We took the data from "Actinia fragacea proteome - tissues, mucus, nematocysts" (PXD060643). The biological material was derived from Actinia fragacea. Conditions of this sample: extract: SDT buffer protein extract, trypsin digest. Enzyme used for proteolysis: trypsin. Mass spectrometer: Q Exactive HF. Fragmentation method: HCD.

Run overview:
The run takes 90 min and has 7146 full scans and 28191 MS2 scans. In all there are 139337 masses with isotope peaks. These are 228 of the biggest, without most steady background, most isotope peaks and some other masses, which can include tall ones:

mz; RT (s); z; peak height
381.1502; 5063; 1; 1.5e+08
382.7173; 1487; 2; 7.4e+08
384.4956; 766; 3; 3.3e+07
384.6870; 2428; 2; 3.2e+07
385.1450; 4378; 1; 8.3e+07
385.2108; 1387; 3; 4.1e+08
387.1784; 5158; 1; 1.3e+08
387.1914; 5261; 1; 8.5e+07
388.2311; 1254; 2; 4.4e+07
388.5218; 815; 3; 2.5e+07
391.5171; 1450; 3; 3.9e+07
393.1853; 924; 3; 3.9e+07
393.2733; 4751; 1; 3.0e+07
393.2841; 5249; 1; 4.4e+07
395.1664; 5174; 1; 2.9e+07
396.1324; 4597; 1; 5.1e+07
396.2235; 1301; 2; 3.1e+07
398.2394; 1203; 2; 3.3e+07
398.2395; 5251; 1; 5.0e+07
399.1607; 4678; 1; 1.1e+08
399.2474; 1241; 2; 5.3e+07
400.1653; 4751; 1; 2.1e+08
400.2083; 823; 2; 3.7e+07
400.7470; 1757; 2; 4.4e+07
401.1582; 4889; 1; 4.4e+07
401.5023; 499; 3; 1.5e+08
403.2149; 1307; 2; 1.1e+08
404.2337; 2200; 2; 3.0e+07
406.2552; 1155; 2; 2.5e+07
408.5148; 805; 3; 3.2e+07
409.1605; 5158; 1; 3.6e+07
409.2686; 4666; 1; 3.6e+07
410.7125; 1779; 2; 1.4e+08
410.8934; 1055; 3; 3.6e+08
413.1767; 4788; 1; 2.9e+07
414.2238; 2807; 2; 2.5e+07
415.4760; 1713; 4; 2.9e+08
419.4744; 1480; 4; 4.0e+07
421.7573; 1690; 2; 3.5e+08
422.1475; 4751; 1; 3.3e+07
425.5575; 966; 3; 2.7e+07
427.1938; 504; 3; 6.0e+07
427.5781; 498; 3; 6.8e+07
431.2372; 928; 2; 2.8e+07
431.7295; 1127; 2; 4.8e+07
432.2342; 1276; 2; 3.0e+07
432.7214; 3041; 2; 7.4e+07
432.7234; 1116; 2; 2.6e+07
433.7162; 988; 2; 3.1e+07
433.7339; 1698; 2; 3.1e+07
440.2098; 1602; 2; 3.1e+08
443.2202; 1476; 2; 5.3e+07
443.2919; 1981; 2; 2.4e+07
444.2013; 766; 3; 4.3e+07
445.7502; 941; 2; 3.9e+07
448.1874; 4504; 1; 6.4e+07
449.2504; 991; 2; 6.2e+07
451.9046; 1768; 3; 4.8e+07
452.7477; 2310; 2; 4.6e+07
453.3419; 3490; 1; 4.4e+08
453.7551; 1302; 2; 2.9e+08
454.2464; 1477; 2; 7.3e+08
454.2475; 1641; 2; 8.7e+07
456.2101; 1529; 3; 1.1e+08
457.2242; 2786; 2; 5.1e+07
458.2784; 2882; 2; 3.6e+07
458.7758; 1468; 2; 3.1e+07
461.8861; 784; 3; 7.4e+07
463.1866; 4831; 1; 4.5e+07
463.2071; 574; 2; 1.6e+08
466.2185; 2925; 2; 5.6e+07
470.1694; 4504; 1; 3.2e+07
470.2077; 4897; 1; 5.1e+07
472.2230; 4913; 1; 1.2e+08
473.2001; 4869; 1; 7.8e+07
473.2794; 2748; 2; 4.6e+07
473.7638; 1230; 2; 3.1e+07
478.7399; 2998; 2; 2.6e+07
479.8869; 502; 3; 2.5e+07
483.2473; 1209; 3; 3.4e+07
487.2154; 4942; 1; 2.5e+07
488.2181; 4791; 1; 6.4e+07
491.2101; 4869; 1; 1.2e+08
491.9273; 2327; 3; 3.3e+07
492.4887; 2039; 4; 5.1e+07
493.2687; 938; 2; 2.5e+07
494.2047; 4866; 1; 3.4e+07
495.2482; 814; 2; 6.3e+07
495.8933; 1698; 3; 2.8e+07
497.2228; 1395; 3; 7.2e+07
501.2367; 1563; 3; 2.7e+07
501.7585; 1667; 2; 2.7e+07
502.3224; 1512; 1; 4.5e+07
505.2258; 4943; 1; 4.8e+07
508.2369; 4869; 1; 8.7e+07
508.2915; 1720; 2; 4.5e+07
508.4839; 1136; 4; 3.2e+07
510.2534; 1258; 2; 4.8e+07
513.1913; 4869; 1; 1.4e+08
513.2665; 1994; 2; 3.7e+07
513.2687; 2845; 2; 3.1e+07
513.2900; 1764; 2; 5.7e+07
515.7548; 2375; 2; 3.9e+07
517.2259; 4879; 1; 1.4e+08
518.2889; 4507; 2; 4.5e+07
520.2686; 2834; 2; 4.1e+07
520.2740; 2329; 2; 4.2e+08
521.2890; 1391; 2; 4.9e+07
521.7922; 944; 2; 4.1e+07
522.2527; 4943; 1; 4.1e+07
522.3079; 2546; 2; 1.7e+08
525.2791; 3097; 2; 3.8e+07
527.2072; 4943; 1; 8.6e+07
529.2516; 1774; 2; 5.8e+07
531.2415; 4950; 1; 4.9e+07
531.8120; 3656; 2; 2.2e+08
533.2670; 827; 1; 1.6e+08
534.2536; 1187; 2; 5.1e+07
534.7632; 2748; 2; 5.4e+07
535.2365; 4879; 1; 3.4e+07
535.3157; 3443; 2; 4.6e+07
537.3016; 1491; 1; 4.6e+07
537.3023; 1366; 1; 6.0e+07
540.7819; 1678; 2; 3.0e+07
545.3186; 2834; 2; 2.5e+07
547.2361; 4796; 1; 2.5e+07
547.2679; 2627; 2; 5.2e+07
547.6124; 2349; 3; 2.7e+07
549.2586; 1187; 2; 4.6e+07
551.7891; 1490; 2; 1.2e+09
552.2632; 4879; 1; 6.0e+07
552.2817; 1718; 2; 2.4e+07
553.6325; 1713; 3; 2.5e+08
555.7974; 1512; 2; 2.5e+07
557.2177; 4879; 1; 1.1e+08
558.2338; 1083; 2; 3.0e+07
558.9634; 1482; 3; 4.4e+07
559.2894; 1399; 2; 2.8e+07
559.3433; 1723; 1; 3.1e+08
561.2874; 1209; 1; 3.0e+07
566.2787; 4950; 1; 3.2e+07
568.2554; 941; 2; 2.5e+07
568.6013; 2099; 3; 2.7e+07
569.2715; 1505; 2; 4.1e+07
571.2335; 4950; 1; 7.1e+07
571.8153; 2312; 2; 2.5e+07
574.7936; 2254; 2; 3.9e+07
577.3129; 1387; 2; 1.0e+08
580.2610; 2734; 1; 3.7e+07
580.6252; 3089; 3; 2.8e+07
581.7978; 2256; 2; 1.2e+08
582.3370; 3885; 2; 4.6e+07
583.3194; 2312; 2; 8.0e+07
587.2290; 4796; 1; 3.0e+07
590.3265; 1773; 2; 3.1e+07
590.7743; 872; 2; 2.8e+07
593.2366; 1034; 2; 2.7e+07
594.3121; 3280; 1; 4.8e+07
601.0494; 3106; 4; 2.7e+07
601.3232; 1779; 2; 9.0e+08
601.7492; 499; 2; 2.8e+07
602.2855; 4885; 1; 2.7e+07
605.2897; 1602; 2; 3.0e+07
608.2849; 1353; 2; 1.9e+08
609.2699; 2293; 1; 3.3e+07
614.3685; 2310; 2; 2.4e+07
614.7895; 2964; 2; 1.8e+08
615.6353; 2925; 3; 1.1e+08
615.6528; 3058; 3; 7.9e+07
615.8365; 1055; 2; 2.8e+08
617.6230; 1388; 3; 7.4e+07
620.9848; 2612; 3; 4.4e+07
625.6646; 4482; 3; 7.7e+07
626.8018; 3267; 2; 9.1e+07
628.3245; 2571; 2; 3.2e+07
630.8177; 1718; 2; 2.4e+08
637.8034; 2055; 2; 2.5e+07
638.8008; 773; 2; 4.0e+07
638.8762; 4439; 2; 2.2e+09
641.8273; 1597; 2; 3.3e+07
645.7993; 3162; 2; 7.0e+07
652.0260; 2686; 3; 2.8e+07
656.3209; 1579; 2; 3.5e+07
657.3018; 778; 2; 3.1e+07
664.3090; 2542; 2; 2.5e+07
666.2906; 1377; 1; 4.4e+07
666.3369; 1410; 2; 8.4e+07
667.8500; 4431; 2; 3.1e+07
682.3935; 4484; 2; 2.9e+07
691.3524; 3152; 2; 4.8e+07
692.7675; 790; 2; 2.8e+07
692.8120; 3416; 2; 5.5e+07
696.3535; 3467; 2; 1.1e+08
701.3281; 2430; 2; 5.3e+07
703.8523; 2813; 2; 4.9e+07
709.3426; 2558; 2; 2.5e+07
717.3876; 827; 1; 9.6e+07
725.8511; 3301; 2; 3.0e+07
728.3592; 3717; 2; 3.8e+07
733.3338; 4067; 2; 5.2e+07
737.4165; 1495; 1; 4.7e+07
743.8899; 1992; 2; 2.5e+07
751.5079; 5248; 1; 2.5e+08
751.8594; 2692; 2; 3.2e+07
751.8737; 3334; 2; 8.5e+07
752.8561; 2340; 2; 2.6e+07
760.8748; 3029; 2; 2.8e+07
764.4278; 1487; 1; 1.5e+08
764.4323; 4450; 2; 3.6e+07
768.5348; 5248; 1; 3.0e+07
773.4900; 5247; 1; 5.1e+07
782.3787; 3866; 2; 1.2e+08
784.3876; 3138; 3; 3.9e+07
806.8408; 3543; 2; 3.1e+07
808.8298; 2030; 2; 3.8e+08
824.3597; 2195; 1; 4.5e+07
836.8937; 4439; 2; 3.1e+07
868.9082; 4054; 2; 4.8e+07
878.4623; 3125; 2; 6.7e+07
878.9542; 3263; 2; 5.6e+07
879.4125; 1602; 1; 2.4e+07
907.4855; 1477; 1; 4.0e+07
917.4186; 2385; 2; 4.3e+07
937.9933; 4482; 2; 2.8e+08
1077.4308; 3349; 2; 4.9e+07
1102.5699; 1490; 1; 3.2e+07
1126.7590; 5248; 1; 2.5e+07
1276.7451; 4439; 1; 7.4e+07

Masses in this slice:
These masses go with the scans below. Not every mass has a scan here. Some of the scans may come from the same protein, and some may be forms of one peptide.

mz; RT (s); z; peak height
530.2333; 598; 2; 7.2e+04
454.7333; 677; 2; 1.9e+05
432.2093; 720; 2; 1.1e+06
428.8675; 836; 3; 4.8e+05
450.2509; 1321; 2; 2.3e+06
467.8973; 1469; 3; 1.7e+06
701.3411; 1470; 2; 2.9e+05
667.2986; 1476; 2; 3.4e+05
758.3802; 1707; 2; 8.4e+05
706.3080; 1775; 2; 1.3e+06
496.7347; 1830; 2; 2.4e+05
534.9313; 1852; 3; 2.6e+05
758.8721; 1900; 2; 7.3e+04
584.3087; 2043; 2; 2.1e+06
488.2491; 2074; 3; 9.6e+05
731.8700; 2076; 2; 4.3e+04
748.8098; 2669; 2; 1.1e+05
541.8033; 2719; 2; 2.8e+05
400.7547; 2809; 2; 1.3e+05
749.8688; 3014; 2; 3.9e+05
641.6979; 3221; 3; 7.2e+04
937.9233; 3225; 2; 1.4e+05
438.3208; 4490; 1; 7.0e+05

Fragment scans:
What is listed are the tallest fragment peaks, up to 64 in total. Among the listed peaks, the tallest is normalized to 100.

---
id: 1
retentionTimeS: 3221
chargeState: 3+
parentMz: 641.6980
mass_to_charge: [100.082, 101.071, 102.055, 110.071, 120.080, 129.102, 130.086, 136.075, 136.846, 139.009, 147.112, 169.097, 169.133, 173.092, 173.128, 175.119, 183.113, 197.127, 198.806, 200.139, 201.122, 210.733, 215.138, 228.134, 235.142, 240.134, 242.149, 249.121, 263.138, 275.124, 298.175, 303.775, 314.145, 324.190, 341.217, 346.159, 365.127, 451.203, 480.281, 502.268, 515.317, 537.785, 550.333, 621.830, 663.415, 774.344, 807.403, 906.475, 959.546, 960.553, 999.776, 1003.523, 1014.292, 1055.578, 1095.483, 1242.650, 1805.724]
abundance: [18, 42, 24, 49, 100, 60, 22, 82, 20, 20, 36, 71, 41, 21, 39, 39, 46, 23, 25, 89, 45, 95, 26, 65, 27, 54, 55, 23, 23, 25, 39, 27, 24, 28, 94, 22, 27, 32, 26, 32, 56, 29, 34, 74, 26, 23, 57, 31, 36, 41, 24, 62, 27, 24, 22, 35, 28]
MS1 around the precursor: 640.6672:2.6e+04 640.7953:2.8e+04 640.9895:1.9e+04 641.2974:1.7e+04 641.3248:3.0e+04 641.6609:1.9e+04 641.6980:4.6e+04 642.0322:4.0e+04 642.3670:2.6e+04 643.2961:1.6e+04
Best candidate: QVLQVIPAAPVTALAHHSA - 99%
Source protein: Lethal(2) giant larvae protein homolog 1-like isoform X1 (LOC116296285, A0A6P8I5D4, Actinia tenebrosa)
Fragment annotation: b3 = 341.217; a2 = 200.139; y13(2+) = 621.830; b2 = 228.134; y10 = 1003.523; y8 = 807.403; internal PAA = 240.134; immonium H = 110.071; a1 = 101.071; internal PVT = 298.175; y13 = 1242.650; b5-H2O = 550.333; y4 = 451.203; y10(2+) = 502.268; y9 = 906.475; y11(2+) = 537.785; b3-NH3 = 324.190; b6-H2O = 663.415; y3 = 314.145; internal AHH = 346.159

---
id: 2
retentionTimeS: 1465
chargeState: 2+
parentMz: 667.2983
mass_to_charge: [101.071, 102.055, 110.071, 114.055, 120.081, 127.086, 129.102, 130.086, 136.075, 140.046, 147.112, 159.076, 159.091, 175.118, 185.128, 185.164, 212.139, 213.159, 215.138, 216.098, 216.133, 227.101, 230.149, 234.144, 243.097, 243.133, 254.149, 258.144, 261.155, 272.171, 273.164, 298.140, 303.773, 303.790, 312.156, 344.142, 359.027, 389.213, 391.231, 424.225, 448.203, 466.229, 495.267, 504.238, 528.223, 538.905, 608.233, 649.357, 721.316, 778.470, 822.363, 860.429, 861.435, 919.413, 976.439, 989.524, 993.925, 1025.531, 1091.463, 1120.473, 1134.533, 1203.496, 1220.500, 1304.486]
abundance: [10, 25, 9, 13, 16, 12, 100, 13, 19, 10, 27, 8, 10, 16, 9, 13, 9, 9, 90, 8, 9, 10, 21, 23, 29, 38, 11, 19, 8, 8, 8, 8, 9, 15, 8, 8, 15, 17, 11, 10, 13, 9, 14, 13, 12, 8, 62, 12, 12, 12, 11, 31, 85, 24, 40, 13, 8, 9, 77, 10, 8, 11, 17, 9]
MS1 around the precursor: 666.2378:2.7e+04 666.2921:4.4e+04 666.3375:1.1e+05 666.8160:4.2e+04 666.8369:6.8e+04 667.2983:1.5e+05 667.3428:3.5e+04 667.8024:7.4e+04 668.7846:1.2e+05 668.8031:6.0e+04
Best candidate: LEDGPTIC[Carbamidomethyl]GDEK - 99%
Source protein: GTP cyclohydrolase 1 feedback regulatory protein (LOC116296973, A0A6P8I8H8, Actinia tenebrosa)
Fragment annotation: y1-H2O = 129.102; a2 = 215.138; y10 = 1091.463; y5 = 608.233; y9 = 976.439; b2 = 243.133; y1 = 147.112; immonium E = 102.055; y8 = 919.413; y2-H2O = 258.144; y11 = 1220.500; y4 = 448.203; y1-NH3 = 130.086; y6 = 721.316; y7 = 822.363

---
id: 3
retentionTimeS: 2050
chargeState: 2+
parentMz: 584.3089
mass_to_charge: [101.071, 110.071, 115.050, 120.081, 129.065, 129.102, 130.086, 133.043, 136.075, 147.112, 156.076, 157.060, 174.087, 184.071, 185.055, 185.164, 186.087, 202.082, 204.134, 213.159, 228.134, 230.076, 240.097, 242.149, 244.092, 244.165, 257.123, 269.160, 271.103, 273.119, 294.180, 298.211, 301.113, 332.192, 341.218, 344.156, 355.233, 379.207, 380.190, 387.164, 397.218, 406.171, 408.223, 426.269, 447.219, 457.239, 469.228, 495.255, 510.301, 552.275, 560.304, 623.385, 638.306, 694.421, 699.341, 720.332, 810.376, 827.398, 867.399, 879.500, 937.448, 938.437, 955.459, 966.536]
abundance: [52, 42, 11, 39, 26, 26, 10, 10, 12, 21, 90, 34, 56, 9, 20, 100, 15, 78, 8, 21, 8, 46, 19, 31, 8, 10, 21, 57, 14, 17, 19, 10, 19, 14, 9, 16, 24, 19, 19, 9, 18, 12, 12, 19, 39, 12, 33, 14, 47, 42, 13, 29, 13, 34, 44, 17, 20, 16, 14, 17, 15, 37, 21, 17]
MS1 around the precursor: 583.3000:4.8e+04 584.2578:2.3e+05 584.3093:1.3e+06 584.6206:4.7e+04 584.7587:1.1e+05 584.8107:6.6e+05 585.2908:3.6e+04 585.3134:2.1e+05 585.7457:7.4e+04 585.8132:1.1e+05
Best candidate: LVQQFGSNFK - 99%
Source protein: GTP cyclohydrolase 1 feedback regulatory protein (LOC116296973, A0A6P8I8H8, Actinia tenebrosa)
Fragment annotation: a2 = 185.164; immonium Q = 101.071; y6 = 699.341; y5 = 552.275; immonium F = 120.081; y8-NH3 = 938.437; y8-H2O(2+) = 469.228; y1-H2O = 129.102; y8 = 955.459; y1 = 147.112; b2 = 213.159; y7-NH3 = 810.376; y2 = 294.180; y7 = 827.398; y8-H2O = 937.448; y4 = 495.255; y3 = 408.223; internal FGSN = 406.171; y1-NH3 = 130.086; b3 = 341.218

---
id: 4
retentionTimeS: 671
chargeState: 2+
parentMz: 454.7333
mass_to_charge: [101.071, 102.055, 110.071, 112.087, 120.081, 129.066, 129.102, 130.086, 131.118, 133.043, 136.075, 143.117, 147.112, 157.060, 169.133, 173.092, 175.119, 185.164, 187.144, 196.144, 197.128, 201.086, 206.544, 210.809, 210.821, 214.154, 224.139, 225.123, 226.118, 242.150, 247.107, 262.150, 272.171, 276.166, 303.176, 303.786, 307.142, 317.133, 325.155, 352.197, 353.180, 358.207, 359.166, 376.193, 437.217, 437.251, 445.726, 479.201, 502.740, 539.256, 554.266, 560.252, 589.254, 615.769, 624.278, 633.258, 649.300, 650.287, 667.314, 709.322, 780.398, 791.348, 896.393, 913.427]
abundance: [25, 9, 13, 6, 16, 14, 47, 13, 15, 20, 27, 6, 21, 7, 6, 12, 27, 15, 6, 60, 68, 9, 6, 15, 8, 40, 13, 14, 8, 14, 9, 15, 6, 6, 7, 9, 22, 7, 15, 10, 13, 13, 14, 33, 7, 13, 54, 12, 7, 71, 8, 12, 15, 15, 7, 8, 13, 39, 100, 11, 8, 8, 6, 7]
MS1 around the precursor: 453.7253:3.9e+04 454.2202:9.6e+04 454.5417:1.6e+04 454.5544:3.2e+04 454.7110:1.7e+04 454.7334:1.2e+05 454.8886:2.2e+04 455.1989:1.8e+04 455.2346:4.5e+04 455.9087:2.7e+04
Best candidate: QIQYNSR - 99%
Source protein: Fibronectin type III domain-containing protein-like (LOC116286544, A0A6P8GZP3, Actinia tenebrosa)
Fragment annotation: y5 = 667.314; y4 = 539.256; prec-H2O(2+) = 445.726; a2 = 214.154; y5-NH3 = 650.287; y3 = 376.193; immonium Y = 136.075; y1 = 175.119; a1 = 101.071; y2 = 262.150; y5-H2O(2+) = 325.155; b2-NH3 = 225.123; y3-NH3 = 359.166; b2 = 242.150; y5-H2O = 649.300; b3-NH3 = 353.180; b2-H2O = 224.139; b3-H2O = 352.197; y6 = 780.398; immonium R-NH3 = 112.087

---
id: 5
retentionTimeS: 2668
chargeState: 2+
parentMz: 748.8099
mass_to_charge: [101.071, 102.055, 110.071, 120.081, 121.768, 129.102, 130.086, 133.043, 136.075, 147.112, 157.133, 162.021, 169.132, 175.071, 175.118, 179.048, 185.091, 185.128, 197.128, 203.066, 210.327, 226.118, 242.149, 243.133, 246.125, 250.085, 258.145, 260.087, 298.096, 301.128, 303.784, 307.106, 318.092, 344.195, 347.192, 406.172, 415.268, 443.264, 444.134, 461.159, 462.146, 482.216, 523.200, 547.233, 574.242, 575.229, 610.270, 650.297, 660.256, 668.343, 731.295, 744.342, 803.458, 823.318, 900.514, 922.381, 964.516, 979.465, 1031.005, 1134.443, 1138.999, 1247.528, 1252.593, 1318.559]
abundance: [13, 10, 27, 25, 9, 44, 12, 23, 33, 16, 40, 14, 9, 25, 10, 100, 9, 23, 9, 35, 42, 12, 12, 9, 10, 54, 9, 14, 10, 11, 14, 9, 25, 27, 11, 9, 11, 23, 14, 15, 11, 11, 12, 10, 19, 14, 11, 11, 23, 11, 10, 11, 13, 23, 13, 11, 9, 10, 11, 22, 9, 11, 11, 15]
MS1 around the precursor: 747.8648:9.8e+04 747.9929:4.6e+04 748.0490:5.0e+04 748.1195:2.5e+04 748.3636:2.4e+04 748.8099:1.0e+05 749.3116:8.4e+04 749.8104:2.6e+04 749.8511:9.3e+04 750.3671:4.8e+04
Best candidate: SDDSGLVYHC[Carbamidomethyl]LAC[Carbamidomethyl] - 99%
Source protein: Lethal(2) giant larvae protein homolog 1-like isoform X1 (LOC116296285, A0A6P8I5D4, Actinia tenebrosa)
Fragment annotation: y1 = 179.048; y2 = 250.085; b2 = 203.066; immonium Y = 136.075; immonium H = 110.071; a2 = 175.071; b3 = 318.092; y5 = 660.256; y6 = 823.318; immonium C(cam) = 133.043; b10 = 1134.443; internal YHC[Carbamidomethyl]L = 574.242; b12 = 1318.559; internal YHC[Carbamidomethyl] = 461.159; b5-H2O = 444.134; internal DSG = 260.087; b6 = 575.229; y4 = 523.200; b11 = 1247.528; internal HC[Carbamidomethyl]LA = 482.216; y7 = 922.381; b5 = 462.146; a6 = 547.233; internal SGL = 258.145

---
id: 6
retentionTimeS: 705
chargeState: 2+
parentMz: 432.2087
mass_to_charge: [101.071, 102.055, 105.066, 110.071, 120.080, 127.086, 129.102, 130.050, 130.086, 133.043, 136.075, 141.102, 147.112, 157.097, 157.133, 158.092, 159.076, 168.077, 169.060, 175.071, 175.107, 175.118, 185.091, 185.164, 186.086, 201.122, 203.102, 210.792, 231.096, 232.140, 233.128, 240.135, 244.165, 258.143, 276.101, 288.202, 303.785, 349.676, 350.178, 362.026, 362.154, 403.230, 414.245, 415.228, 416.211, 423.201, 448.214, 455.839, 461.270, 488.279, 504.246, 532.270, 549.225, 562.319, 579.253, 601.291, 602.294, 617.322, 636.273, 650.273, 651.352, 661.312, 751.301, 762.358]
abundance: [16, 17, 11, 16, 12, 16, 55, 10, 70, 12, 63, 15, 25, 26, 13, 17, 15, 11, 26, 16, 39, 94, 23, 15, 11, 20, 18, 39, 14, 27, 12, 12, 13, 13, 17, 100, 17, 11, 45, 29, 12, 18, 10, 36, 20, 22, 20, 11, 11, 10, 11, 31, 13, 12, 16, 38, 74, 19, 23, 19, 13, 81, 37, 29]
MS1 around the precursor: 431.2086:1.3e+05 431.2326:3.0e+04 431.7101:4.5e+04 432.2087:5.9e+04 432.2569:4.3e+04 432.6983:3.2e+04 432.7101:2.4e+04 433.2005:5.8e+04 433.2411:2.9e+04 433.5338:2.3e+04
Best candidate: no peptide assigned

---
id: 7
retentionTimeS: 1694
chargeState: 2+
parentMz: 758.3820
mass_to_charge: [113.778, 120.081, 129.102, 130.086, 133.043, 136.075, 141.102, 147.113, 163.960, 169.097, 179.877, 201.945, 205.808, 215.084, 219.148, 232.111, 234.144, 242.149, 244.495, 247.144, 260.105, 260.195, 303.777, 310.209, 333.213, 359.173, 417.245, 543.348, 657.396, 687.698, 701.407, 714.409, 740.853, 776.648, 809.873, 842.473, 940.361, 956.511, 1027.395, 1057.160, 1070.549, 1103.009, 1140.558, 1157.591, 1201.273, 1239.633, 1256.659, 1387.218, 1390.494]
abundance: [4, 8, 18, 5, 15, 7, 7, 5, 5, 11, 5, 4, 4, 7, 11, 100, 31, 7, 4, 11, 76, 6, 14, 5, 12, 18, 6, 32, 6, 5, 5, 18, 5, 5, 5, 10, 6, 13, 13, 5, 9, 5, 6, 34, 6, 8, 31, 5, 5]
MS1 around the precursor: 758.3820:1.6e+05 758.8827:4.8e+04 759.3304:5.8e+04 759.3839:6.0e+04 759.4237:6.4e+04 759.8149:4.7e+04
Best candidate: C[Carbamidomethyl]VVSNNQGNPLVSK - 99%
Source protein: Fibronectin type III domain-containing protein-like (LOC116286544, A0A6P8GZP3, Actinia tenebrosa)
Fragment annotation: a2 = 232.111; b2 = 260.105; y11 = 1157.591; y5 = 543.348; y12 = 1256.659; y2 = 234.144; y1-H2O = 129.102; b3 = 359.173; y7 = 714.409; a1 = 133.043; y9 = 956.511; y3 = 333.213; y8 = 842.473; y10 = 1070.549; y12-NH3 = 1239.633; y6 = 657.396; y11-NH3 = 1140.558; y1-NH3 = 130.086; y1 = 147.113; internal PLV = 310.209

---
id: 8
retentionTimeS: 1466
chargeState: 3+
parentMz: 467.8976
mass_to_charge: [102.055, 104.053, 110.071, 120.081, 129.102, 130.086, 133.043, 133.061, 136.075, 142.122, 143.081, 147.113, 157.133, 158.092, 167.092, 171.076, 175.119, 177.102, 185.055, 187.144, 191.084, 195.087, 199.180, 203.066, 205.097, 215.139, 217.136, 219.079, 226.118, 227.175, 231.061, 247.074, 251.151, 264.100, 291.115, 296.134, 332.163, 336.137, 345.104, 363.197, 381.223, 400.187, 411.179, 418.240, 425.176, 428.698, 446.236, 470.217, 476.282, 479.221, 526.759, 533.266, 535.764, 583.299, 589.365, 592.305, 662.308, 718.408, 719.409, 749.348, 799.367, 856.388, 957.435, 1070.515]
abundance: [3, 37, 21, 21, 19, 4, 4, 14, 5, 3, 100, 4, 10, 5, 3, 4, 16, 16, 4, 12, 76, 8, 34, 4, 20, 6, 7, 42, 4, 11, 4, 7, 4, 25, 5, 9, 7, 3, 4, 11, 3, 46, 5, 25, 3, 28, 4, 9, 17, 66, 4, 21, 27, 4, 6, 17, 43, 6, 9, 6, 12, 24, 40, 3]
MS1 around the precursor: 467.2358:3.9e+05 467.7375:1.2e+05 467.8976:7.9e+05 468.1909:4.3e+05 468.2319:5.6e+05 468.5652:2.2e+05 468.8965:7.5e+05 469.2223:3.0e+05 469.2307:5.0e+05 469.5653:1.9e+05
Best candidate: SMLITGHEDGSVR - 99%
Source protein: Lethal(2) giant larvae protein homolog 1-like isoform X1 (LOC116296285, A0A6P8I5D4, Actinia tenebrosa)
Fragment annotation: a2 = 191.084; y9(2+) = 479.221; y7(2+) = 400.187; y6 = 662.308; b2 = 219.079; y9 = 957.435; immonium M = 104.053; internal LI-CO = 199.180; y8(2+) = 428.698; y10(2+) = 535.764; y4 = 418.240; y8 = 856.388; immonium H = 110.071; y5 = 533.266; y11(2+) = 592.305; y1 = 175.119; internal IT-CO = 187.144; y7 = 799.367; internal LI = 227.175; y9-H2O(2+) = 470.217; internal TGH = 296.134; internal GH = 195.087; b3 = 332.163; internal IT = 215.139; y1-NH3 = 158.092; y10-H2O(2+) = 526.759; y11-H2O(2+) = 583.299; internal GH-CO = 167.092; immonium E = 102.055; internal TGHE = 425.176; y10 = 1070.515

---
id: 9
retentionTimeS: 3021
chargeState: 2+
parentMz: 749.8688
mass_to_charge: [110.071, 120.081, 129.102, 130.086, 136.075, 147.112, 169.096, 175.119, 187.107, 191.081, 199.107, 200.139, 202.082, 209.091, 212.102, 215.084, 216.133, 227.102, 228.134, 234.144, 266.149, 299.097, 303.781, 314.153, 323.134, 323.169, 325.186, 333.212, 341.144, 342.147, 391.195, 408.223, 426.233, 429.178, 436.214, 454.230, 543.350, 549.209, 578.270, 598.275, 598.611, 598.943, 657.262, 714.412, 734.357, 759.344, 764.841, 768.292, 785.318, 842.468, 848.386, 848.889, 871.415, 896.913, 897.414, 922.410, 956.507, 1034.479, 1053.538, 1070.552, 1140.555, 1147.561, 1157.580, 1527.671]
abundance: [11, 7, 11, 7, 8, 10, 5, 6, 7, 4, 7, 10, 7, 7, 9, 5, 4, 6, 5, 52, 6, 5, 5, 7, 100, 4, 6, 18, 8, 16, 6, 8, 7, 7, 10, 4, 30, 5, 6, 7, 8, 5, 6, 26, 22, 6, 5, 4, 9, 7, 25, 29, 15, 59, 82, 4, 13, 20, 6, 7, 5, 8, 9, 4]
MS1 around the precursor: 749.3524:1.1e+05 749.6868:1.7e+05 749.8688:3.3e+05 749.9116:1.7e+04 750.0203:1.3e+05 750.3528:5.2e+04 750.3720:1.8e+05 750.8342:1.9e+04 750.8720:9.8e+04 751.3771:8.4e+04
Against scan 7, the neutral mass is about 17.03 Da lighter. Recurring here: scan 7's y2, y3, y5, y7, y8, y9, y10 and y11. Shifted by that mass: scan 7's b3 to 342.147.
Best candidate: C[Pyro-carbamidomethyl]VVSNNQGNPLVSK - 70%; anything else - 30%
Source protein: Fibronectin type III domain-containing protein-like (LOC116286544, A0A6P8GZP3, Actinia tenebrosa), if the peptide is right
Fragment annotation: y2 = 234.144; y5 = 543.350; y7 = 714.412; y3 = 333.212; b3 = 342.147; y9 = 956.507; y1-H2O = 129.102; y1 = 147.112; y11 = 1157.580; b7 = 785.318; y8 = 842.468; y1-NH3 = 130.086; y10 = 1070.552; a3 = 314.153; b4 = 429.178; b6 = 657.262; internal NPL = 325.186; y10-NH3 = 1053.538; a2 = 215.084; y11-NH3 = 1140.555; b7-NH3 = 768.292; y2-H2O = 216.133

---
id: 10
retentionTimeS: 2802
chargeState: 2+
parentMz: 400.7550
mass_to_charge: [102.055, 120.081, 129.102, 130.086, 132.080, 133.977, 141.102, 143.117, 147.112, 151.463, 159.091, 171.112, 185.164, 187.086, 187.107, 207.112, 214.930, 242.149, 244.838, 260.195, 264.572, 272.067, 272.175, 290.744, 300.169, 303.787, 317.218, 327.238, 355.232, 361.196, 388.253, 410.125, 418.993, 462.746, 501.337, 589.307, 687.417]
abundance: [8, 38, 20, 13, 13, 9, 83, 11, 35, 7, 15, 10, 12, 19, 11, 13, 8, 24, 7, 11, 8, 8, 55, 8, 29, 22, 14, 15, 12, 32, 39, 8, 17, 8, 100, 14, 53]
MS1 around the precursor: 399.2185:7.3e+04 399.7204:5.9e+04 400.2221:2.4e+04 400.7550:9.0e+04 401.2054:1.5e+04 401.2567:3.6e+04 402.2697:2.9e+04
Best candidate: LWIAGIK - 98%
Source protein: Protein LONG AFTER FAR-RED 3-like (LOC116297301, A0A6P8I8H4, Actinia tenebrosa)
Fragment annotation: y5 = 501.337; a2 = 272.175; y6 = 687.417; y4 = 388.253; y1 = 147.112; b2 = 300.169; internal IAG = 242.149; y1-H2O = 129.102; immonium W = 159.091; y3 = 317.218; y1-NH3 = 130.086; internal IAGI = 355.232; y2 = 260.195; internal GI-CO = 143.117; internal GI = 171.112

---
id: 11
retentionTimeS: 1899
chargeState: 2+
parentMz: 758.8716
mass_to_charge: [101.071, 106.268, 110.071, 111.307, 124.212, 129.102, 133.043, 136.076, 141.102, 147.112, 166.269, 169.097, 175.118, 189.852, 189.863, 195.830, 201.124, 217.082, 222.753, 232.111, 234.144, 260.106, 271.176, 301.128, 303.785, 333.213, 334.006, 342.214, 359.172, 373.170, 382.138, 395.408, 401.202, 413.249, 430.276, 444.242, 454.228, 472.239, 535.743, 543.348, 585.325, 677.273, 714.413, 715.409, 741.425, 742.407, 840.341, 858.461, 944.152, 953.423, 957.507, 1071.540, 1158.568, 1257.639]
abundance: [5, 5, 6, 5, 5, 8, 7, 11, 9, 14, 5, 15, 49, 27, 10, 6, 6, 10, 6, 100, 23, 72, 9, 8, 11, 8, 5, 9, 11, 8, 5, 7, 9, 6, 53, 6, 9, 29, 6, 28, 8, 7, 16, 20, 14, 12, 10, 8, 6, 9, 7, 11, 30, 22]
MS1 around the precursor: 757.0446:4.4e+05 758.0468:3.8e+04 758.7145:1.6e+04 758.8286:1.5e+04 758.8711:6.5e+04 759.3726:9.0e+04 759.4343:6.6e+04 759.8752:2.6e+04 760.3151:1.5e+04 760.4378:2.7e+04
Against scan 7, this peptide measures about 0.98 Da heavier. Recurring here: that scan's b2, b3, y1, y2, y3, y5 and y7. Moved by the same mass: scan 7's y10 to 1071.540, y11 to 1158.568, y12 to 1257.639.
Best candidate: C[Carbamidomethyl]VVSNN[Deamidated]QGNPLVSK - 50%; C[Carbamidomethyl]VVSNNQ[Deamidated]GNPLVSK - 30%; C[Carbamidomethyl]VVSN[Deamidated]NQGNPLVSK - 10%; C[Carbamidomethyl]VVSNNQGN[Deamidated]PLVSK - 10%
These differ only in where the modification sits.
Source protein: Fibronectin type III domain-containing protein-like (LOC116286544, A0A6P8GZP3, Actinia tenebrosa)
Fragment annotation, assuming the first: a2 = 232.111; b2 = 260.106; y11 = 1158.568; y5 = 543.348; y2 = 234.144; y12 = 1257.639; y7 = 714.413; y1 = 147.112; y10 = 1071.540; b3 = 359.172; y3 = 333.213; y1-H2O = 129.102; a1 = 133.043; immonium Q = 101.071

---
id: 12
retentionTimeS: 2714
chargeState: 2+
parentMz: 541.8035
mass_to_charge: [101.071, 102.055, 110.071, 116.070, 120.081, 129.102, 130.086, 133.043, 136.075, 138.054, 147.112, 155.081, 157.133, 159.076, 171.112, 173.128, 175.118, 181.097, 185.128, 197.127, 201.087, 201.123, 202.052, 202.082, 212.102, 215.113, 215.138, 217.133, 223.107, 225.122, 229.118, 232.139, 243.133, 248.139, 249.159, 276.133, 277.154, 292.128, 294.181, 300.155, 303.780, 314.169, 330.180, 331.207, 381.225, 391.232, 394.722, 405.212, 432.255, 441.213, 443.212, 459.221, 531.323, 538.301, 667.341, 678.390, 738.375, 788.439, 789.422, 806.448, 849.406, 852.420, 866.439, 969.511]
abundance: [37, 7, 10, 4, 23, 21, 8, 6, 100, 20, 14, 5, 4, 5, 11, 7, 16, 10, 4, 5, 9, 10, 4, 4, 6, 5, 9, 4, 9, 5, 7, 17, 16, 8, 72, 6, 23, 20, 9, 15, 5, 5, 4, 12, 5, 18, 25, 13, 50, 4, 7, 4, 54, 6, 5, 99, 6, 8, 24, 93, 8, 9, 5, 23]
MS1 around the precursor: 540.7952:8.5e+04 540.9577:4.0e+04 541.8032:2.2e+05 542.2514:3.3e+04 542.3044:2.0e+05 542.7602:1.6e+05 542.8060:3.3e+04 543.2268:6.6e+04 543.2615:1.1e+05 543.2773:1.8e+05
Best candidate: LYQFVTVGR - 99%
Source protein: Fibronectin type III domain-containing protein-like (LOC116286544, A0A6P8GZP3, Actinia tenebrosa)
Fragment annotation: immonium Y = 136.075; y6 = 678.390; y7 = 806.448; a2 = 249.159; y5 = 531.323; y4 = 432.255; immonium Q = 101.071; y7-H2O(2+) = 394.722; y7-NH3 = 789.422; b2 = 277.154; y8 = 969.511; immonium F = 120.081; internal YQ = 292.128; y2 = 232.139; y1 = 175.118; b3 = 405.212; y3 = 331.207; internal VT = 201.123; internal QF-CO = 248.139; y7-H2O = 788.439; internal VT-CO = 173.128; internal QF = 276.133; y2-NH3 = 215.113
Probable co-eluting peptide: AM[Oxidation]QAEFPFK/2 at m/z 542.76, with y1 = 147.112; y2 = 294.181; y3 = 391.232; y4 = 538.301; y5 = 667.341; y6 = 738.375; y7 = 866.439

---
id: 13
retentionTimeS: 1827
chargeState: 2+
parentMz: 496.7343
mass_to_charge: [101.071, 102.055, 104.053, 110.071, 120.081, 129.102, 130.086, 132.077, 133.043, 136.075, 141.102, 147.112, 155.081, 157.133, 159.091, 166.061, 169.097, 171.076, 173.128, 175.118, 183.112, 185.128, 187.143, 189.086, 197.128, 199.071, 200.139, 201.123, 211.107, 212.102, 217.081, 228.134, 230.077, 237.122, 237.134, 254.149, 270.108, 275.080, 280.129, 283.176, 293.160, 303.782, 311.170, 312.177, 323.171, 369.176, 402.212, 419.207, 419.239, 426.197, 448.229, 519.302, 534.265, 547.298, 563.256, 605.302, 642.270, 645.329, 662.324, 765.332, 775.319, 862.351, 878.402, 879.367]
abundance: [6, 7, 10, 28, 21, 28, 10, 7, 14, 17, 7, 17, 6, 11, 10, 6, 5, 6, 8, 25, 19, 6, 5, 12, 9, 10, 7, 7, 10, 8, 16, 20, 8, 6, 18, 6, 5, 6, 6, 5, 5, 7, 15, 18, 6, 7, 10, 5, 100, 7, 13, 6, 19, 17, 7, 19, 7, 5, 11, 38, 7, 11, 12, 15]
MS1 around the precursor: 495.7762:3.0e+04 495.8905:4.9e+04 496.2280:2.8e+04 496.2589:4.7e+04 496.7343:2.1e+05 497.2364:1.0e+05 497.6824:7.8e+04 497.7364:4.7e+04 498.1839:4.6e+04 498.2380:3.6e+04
Best candidate: LNC[Carbamidomethyl]ADPFR - 99%
Source protein: Balbiani ring protein 3-like (LOC116294647, A0A6P8HP39, Actinia tenebrosa)
Fragment annotation: y3 = 419.239; y6 = 765.332; y1 = 175.118; immonium F = 120.081; b2 = 228.134; y5 = 605.302; y4 = 534.265; y7 = 879.367; immonium C(cam) = 133.043; y7-NH3 = 862.351; b2-NH3 = 211.107; y3-NH3 = 402.212; a2 = 200.139

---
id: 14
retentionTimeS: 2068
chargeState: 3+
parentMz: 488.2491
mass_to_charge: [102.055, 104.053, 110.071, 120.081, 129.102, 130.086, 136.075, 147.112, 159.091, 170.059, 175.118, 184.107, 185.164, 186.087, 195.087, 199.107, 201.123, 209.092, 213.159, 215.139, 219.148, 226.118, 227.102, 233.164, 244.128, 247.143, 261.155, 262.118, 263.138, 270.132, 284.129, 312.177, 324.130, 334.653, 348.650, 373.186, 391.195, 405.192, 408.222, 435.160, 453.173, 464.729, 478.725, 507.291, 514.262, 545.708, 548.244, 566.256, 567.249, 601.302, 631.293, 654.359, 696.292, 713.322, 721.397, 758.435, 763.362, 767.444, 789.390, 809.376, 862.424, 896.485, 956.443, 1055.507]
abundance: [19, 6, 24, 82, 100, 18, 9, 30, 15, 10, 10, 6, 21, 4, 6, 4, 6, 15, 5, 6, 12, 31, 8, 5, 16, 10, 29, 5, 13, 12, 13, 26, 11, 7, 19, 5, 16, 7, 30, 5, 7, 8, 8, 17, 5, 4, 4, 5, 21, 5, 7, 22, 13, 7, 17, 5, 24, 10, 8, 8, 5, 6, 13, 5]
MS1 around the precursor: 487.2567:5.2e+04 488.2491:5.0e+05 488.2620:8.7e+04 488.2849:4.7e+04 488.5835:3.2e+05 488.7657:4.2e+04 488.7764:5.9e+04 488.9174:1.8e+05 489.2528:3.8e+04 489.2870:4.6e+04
Best candidate: DKEGHELFVFNK - 99%
Source protein: Lethal(2) giant larvae protein homolog 1-like isoform X1 (LOC116296285, A0A6P8I5D4, Actinia tenebrosa)
Fragment annotation: y1-H2O = 129.102; immonium F = 120.081; b2-H2O = 226.118; y1 = 147.112; y3 = 408.222; y2 = 261.155; immonium H = 110.071; y5 = 654.359; b5 = 567.249; immonium E = 102.055; b6(2+) = 348.650; y1-NH3 = 130.086; y4 = 507.291; b2 = 244.128; y3-NH3 = 391.195; b6 = 696.292; b5(2+) = 284.129; b8 = 956.443; internal FV-CO = 219.148; internal EGH = 324.130; internal FV = 247.143; y6 = 767.444; b8(2+) = 478.725; b2-NH3 = 227.102; b7 = 809.376; b7(2+) = 405.192; internal EGHE = 453.173; internal GH = 195.087; y7 = 896.485; b9 = 1055.507; y10-H2O(2+) = 601.302; internal FN = 262.118

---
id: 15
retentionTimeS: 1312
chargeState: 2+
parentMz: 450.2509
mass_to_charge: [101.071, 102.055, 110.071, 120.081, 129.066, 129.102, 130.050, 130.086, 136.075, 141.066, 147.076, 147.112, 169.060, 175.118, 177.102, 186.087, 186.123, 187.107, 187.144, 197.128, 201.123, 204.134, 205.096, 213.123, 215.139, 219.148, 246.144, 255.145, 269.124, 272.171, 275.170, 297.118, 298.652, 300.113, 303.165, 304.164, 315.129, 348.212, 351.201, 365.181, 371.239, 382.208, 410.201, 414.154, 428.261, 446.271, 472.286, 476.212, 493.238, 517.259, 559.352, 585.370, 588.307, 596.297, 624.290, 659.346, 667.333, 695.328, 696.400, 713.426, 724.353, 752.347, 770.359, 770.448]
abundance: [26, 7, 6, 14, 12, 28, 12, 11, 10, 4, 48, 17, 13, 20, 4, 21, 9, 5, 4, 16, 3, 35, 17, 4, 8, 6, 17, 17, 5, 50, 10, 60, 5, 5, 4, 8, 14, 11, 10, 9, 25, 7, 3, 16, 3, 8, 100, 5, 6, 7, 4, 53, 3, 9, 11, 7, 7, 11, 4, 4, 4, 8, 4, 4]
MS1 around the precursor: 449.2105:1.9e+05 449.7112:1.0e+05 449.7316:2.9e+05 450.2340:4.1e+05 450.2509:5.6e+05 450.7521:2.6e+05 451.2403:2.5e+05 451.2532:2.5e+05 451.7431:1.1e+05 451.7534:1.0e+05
Best candidate: EGQITVPR - 99%
Source protein: Lethal(2) giant larvae protein homolog 1-like isoform X1 (LOC116296285, A0A6P8I5D4, Actinia tenebrosa)
Fragment annotation: y4 = 472.286; b3-H2O = 297.118; y5 = 585.370; y2 = 272.171; immonium Q = 101.071; y3 = 371.239; internal GQ = 186.087; y1 = 175.118; y2-NH3 = 255.145; internal VP = 197.128; b3 = 315.129; b2-H2O = 169.060; y6-H2O(2+) = 348.212; internal IT = 215.139; a1 = 102.055; y6 = 713.426; y6-NH3 = 696.400; y7 = 770.448; internal IT-CO = 187.144; b4-H2O = 410.201; internal TV = 201.123

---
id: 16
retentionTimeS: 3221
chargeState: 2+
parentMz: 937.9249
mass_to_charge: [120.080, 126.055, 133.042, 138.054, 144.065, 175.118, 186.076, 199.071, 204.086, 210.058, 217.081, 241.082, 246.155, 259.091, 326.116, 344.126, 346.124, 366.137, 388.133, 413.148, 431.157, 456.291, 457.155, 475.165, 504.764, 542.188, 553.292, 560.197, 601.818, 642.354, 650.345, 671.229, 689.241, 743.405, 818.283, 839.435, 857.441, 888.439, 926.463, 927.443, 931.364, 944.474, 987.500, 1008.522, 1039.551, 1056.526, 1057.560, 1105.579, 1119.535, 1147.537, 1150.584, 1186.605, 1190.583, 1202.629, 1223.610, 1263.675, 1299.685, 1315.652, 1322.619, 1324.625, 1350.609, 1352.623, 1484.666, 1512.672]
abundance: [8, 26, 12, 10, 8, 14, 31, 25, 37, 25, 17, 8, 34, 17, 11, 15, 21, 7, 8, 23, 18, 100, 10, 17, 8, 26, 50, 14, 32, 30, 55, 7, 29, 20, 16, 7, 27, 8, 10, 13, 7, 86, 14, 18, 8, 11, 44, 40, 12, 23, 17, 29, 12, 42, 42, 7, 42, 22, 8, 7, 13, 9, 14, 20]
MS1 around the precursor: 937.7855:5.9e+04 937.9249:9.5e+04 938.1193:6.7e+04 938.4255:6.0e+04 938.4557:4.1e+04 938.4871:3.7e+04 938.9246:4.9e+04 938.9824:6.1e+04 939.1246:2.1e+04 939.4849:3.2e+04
Best candidate: C[Pyro-carbamidomethyl]TVSEEELSNTGEPIAR - 70%; anything else - 30%
Source protein: Lethal(2) giant larvae protein homolog 1-like isoform X1 (LOC116296285, A0A6P8I5D4, Actinia tenebrosa), if the peptide is right
Fragment annotation: y4 = 456.291; y9 = 944.474; y10 = 1057.560; y2 = 246.155; y6 = 642.354; b6 = 689.241; y11 = 1186.605; y8 = 857.441; b5-H2O = 542.188; internal SE-H2O = 199.071; b4-H2O = 413.148; y12 = 1315.652; internal SEE = 346.124; y7 = 743.405; b4 = 431.157; internal EE = 259.091; internal SEEE = 475.165; internal SE = 217.081; b7 = 818.283; b3 = 344.126; y1 = 175.118; b5 = 560.197; y9-NH3 = 927.443; b3-H2O = 326.116; y9-H2O = 926.463; internal EE-H2O = 241.082; y10-H2O = 1039.551; internal EEE = 388.133; y8-H2O = 839.435; b6-H2O = 671.229; b8 = 931.364

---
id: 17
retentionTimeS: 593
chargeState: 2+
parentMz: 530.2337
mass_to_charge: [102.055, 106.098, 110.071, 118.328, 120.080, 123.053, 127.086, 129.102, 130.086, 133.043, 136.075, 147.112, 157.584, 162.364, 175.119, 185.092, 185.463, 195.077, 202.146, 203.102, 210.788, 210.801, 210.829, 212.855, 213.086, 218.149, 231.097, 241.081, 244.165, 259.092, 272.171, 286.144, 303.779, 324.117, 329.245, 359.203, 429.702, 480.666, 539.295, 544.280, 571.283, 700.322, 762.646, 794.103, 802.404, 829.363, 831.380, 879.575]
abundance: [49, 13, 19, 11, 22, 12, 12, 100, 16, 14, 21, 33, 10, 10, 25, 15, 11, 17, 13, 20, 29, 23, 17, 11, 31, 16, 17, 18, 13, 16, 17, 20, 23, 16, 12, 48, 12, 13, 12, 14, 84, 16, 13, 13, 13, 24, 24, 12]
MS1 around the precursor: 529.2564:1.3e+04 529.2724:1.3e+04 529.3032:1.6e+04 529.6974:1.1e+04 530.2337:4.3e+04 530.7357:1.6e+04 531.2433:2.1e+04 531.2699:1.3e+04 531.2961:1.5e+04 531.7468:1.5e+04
Best candidate: ETEEPDSPR - 99%
Source protein: Protein-glucosylgalactosylhydroxylysine glucosidase (LOC116290584, A0A6P8HET2, Actinia tenebrosa)
Fragment annotation: y5 = 571.283; a1 = 102.055; y3 = 359.203; b2-H2O = 213.086; y1 = 175.119; y7 = 829.363; y5(2+) = 286.144; a2 = 203.102; b2 = 231.097; y2 = 272.171; y6 = 700.322

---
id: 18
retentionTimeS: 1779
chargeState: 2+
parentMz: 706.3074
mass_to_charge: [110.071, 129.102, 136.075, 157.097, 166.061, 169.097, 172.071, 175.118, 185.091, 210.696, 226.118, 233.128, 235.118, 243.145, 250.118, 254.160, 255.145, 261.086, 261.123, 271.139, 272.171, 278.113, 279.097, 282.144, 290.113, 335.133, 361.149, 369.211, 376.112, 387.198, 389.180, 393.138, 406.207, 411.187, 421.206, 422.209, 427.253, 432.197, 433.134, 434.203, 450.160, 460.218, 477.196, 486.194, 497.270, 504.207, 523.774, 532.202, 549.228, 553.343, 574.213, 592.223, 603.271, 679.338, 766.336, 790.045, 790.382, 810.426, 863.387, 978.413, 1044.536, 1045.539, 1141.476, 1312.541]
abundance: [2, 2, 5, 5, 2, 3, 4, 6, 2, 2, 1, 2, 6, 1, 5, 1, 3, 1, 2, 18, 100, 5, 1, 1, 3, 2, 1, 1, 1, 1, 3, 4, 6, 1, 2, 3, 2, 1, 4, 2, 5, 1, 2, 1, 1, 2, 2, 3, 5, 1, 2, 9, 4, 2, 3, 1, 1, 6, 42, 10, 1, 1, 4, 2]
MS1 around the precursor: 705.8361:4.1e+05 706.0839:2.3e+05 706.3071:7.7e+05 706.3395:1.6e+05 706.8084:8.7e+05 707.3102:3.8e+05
Best candidate: VGNYDPYTDDPR - 99%
Source protein: Lethal(2) giant larvae protein homolog 1-like isoform X1 (LOC116296285, A0A6P8I5D4, Actinia tenebrosa)
Fragment annotation: y2 = 272.171; y7 = 863.387; b3 = 271.139; y8 = 978.413; internal PYTDD = 592.223; y1 = 175.118; a4 = 406.207; internal NY-CO = 250.118; b5 = 549.228; internal GNYD = 450.160; b2 = 157.097; immonium Y = 136.075; internal NY = 278.113; internal GN = 172.071; internal NYD = 393.138; y9 = 1141.476; y5 = 603.271; b5-NH3 = 532.202; y2-NH3 = 255.145; y6 = 766.336; internal GNY = 335.133; b4 = 434.203; internal PY = 261.123; internal PY-CO = 233.128; a2 = 129.102; y11 = 1312.541; internal DPYT = 477.196; y3 = 387.198; internal YD = 279.097; y2-H2O = 254.160; y7(2+) = 432.197; a3 = 243.145

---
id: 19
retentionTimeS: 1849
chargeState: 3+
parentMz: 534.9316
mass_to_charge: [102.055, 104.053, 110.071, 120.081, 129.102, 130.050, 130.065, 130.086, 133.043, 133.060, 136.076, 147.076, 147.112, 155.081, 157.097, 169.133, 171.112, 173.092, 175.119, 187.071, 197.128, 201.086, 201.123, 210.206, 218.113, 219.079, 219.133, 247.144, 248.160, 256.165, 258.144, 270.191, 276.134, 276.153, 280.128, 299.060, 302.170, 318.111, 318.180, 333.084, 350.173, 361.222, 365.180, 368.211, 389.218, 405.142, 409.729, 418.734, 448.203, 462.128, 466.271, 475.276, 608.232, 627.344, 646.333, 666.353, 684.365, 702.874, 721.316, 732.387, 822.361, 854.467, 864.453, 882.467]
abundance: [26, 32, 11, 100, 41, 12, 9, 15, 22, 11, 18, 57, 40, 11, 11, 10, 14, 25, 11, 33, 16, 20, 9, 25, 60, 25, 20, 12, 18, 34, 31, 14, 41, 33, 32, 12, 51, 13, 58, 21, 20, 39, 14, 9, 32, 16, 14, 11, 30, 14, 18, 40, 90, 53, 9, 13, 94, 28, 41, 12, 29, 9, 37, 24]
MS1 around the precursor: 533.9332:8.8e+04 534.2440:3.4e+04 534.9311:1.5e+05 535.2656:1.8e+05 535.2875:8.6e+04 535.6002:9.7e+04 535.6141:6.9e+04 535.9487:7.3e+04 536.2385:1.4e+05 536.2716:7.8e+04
Compared with scan 2, this peptide measures about 269.19 Da heavier. Shared peaks include that scan's y1, y4, y5, y6 and y7.
Best candidate: IRLEDGPTIC[Carbamidomethyl]GDEK - 99%
Source protein: GTP cyclohydrolase 1 feedback regulatory protein (LOC116296973, A0A6P8I8H8, Actinia tenebrosa)
Fragment annotation: b6 = 684.365; y5 = 608.232; b5 = 627.344; y6 = 721.316; y1-H2O = 129.102; y1 = 147.112; b8-H2O = 864.453; y2 = 276.153; y2-H2O = 258.144; y4 = 448.203; y7 = 822.361; immonium E = 102.055; b8 = 882.467; immonium C(cam) = 133.043; internal C[Carbamidomethyl]GD = 333.084; y1-NH3 = 130.086; b2 = 270.191; internal C[Carbamidomethyl]GDE = 462.128; b6-H2O = 666.353; a8 = 854.467

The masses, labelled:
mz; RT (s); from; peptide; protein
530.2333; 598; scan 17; ETEEPDSPR; Protein-glucosylgalactosylhydroxylysine glucosidase (A0A6P8HET2)
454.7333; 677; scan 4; QIQYNSR; Fibronectin type III domain-containing protein-like (A0A6P8GZP3)
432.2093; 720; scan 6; unlabelled; -
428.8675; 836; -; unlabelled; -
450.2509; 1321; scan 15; EGQITVPR; Lethal(2) giant larvae protein homolog 1-like isoform X1 (A0A6P8I5D4)
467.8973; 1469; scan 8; SMLITGHEDGSVR; Lethal(2) giant larvae protein homolog 1-like isoform X1 (A0A6P8I5D4)
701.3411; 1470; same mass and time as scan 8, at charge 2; SMLITGHEDGSVR; Lethal(2) giant larvae protein homolog 1-like isoform X1 (A0A6P8I5D4)
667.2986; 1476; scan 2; LEDGPTIC[Carbamidomethyl]GDEK; GTP cyclohydrolase 1 feedback regulatory protein (A0A6P8I8H8)
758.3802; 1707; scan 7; C[Carbamidomethyl]VVSNNQGNPLVSK; Fibronectin type III domain-containing protein-like (A0A6P8GZP3)
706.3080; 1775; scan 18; VGNYDPYTDDPR; Lethal(2) giant larvae protein homolog 1-like isoform X1 (A0A6P8I5D4)
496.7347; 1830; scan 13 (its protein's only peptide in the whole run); LNC[Carbamidomethyl]ADPFR; Balbiani ring protein 3-like (A0A6P8HP39) (rests on one peptide)
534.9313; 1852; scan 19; IRLEDGPTIC[Carbamidomethyl]GDEK; GTP cyclohydrolase 1 feedback regulatory protein (A0A6P8I8H8)
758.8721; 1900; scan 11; C[Carbamidomethyl]VVSNN[Deamidated]QGNPLVSK (site uncertain); Fibronectin type III domain-containing protein-like (A0A6P8GZP3)
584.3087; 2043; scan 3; LVQQFGSNFK; GTP cyclohydrolase 1 feedback regulatory protein (A0A6P8I8H8)
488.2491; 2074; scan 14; DKEGHELFVFNK; Lethal(2) giant larvae protein homolog 1-like isoform X1 (A0A6P8I5D4)
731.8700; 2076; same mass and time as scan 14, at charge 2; DKEGHELFVFNK; Lethal(2) giant larvae protein homolog 1-like isoform X1 (A0A6P8I5D4)
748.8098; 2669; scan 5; SDDSGLVYHC[Carbamidomethyl]LAC[Carbamidomethyl]; Lethal(2) giant larvae protein homolog 1-like isoform X1 (A0A6P8I5D4)
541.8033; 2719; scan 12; LYQFVTVGR; Fibronectin type III domain-containing protein-like (A0A6P8GZP3)
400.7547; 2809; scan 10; LWIAGIK; Protein LONG AFTER FAR-RED 3-like (A0A6P8I8H4)
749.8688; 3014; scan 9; C[Pyro-carbamidomethyl]VVSNNQGNPLVSK (uncertain); Fibronectin type III domain-containing protein-like (A0A6P8GZP3), if the peptide is right
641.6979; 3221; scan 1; QVLQVIPAAPVTALAHHSA; Lethal(2) giant larvae protein homolog 1-like isoform X1 (A0A6P8I5D4)
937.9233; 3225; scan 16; C[Pyro-carbamidomethyl]TVSEEELSNTGEPIAR (uncertain); Lethal(2) giant larvae protein homolog 1-like isoform X1 (A0A6P8I5D4), if the peptide is right
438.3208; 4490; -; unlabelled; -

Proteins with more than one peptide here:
- Scans 1, 5, 8, 14, 15 and 18: 6 peptides of Lethal(2) giant larvae protein homolog 1-like isoform X1 (LOC116296285, A0A6P8I5D4, Actinia tenebrosa). These scans cover residues 19-30, 429-441, 487-498, 562-569, 575-593 and 840-852 of its 1192 residues. Scan 16 may belong here too.
- Scans 2, 3 and 19: 3 peptides of GTP cyclohydrolase 1 feedback regulatory protein (LOC116296973, A0A6P8I8H8, Actinia tenebrosa). These scans cover residues 10-23 and 36-45 of its 85 residues.
- Scans 4, 7, 11 and 12: 3 peptides of Fibronectin type III domain-containing protein-like (LOC116286544, A0A6P8GZP3, Actinia tenebrosa). These scans cover residues 325-338, 576-582 and 1120-1128 of its 1283 residues. Scan 9 may belong here too.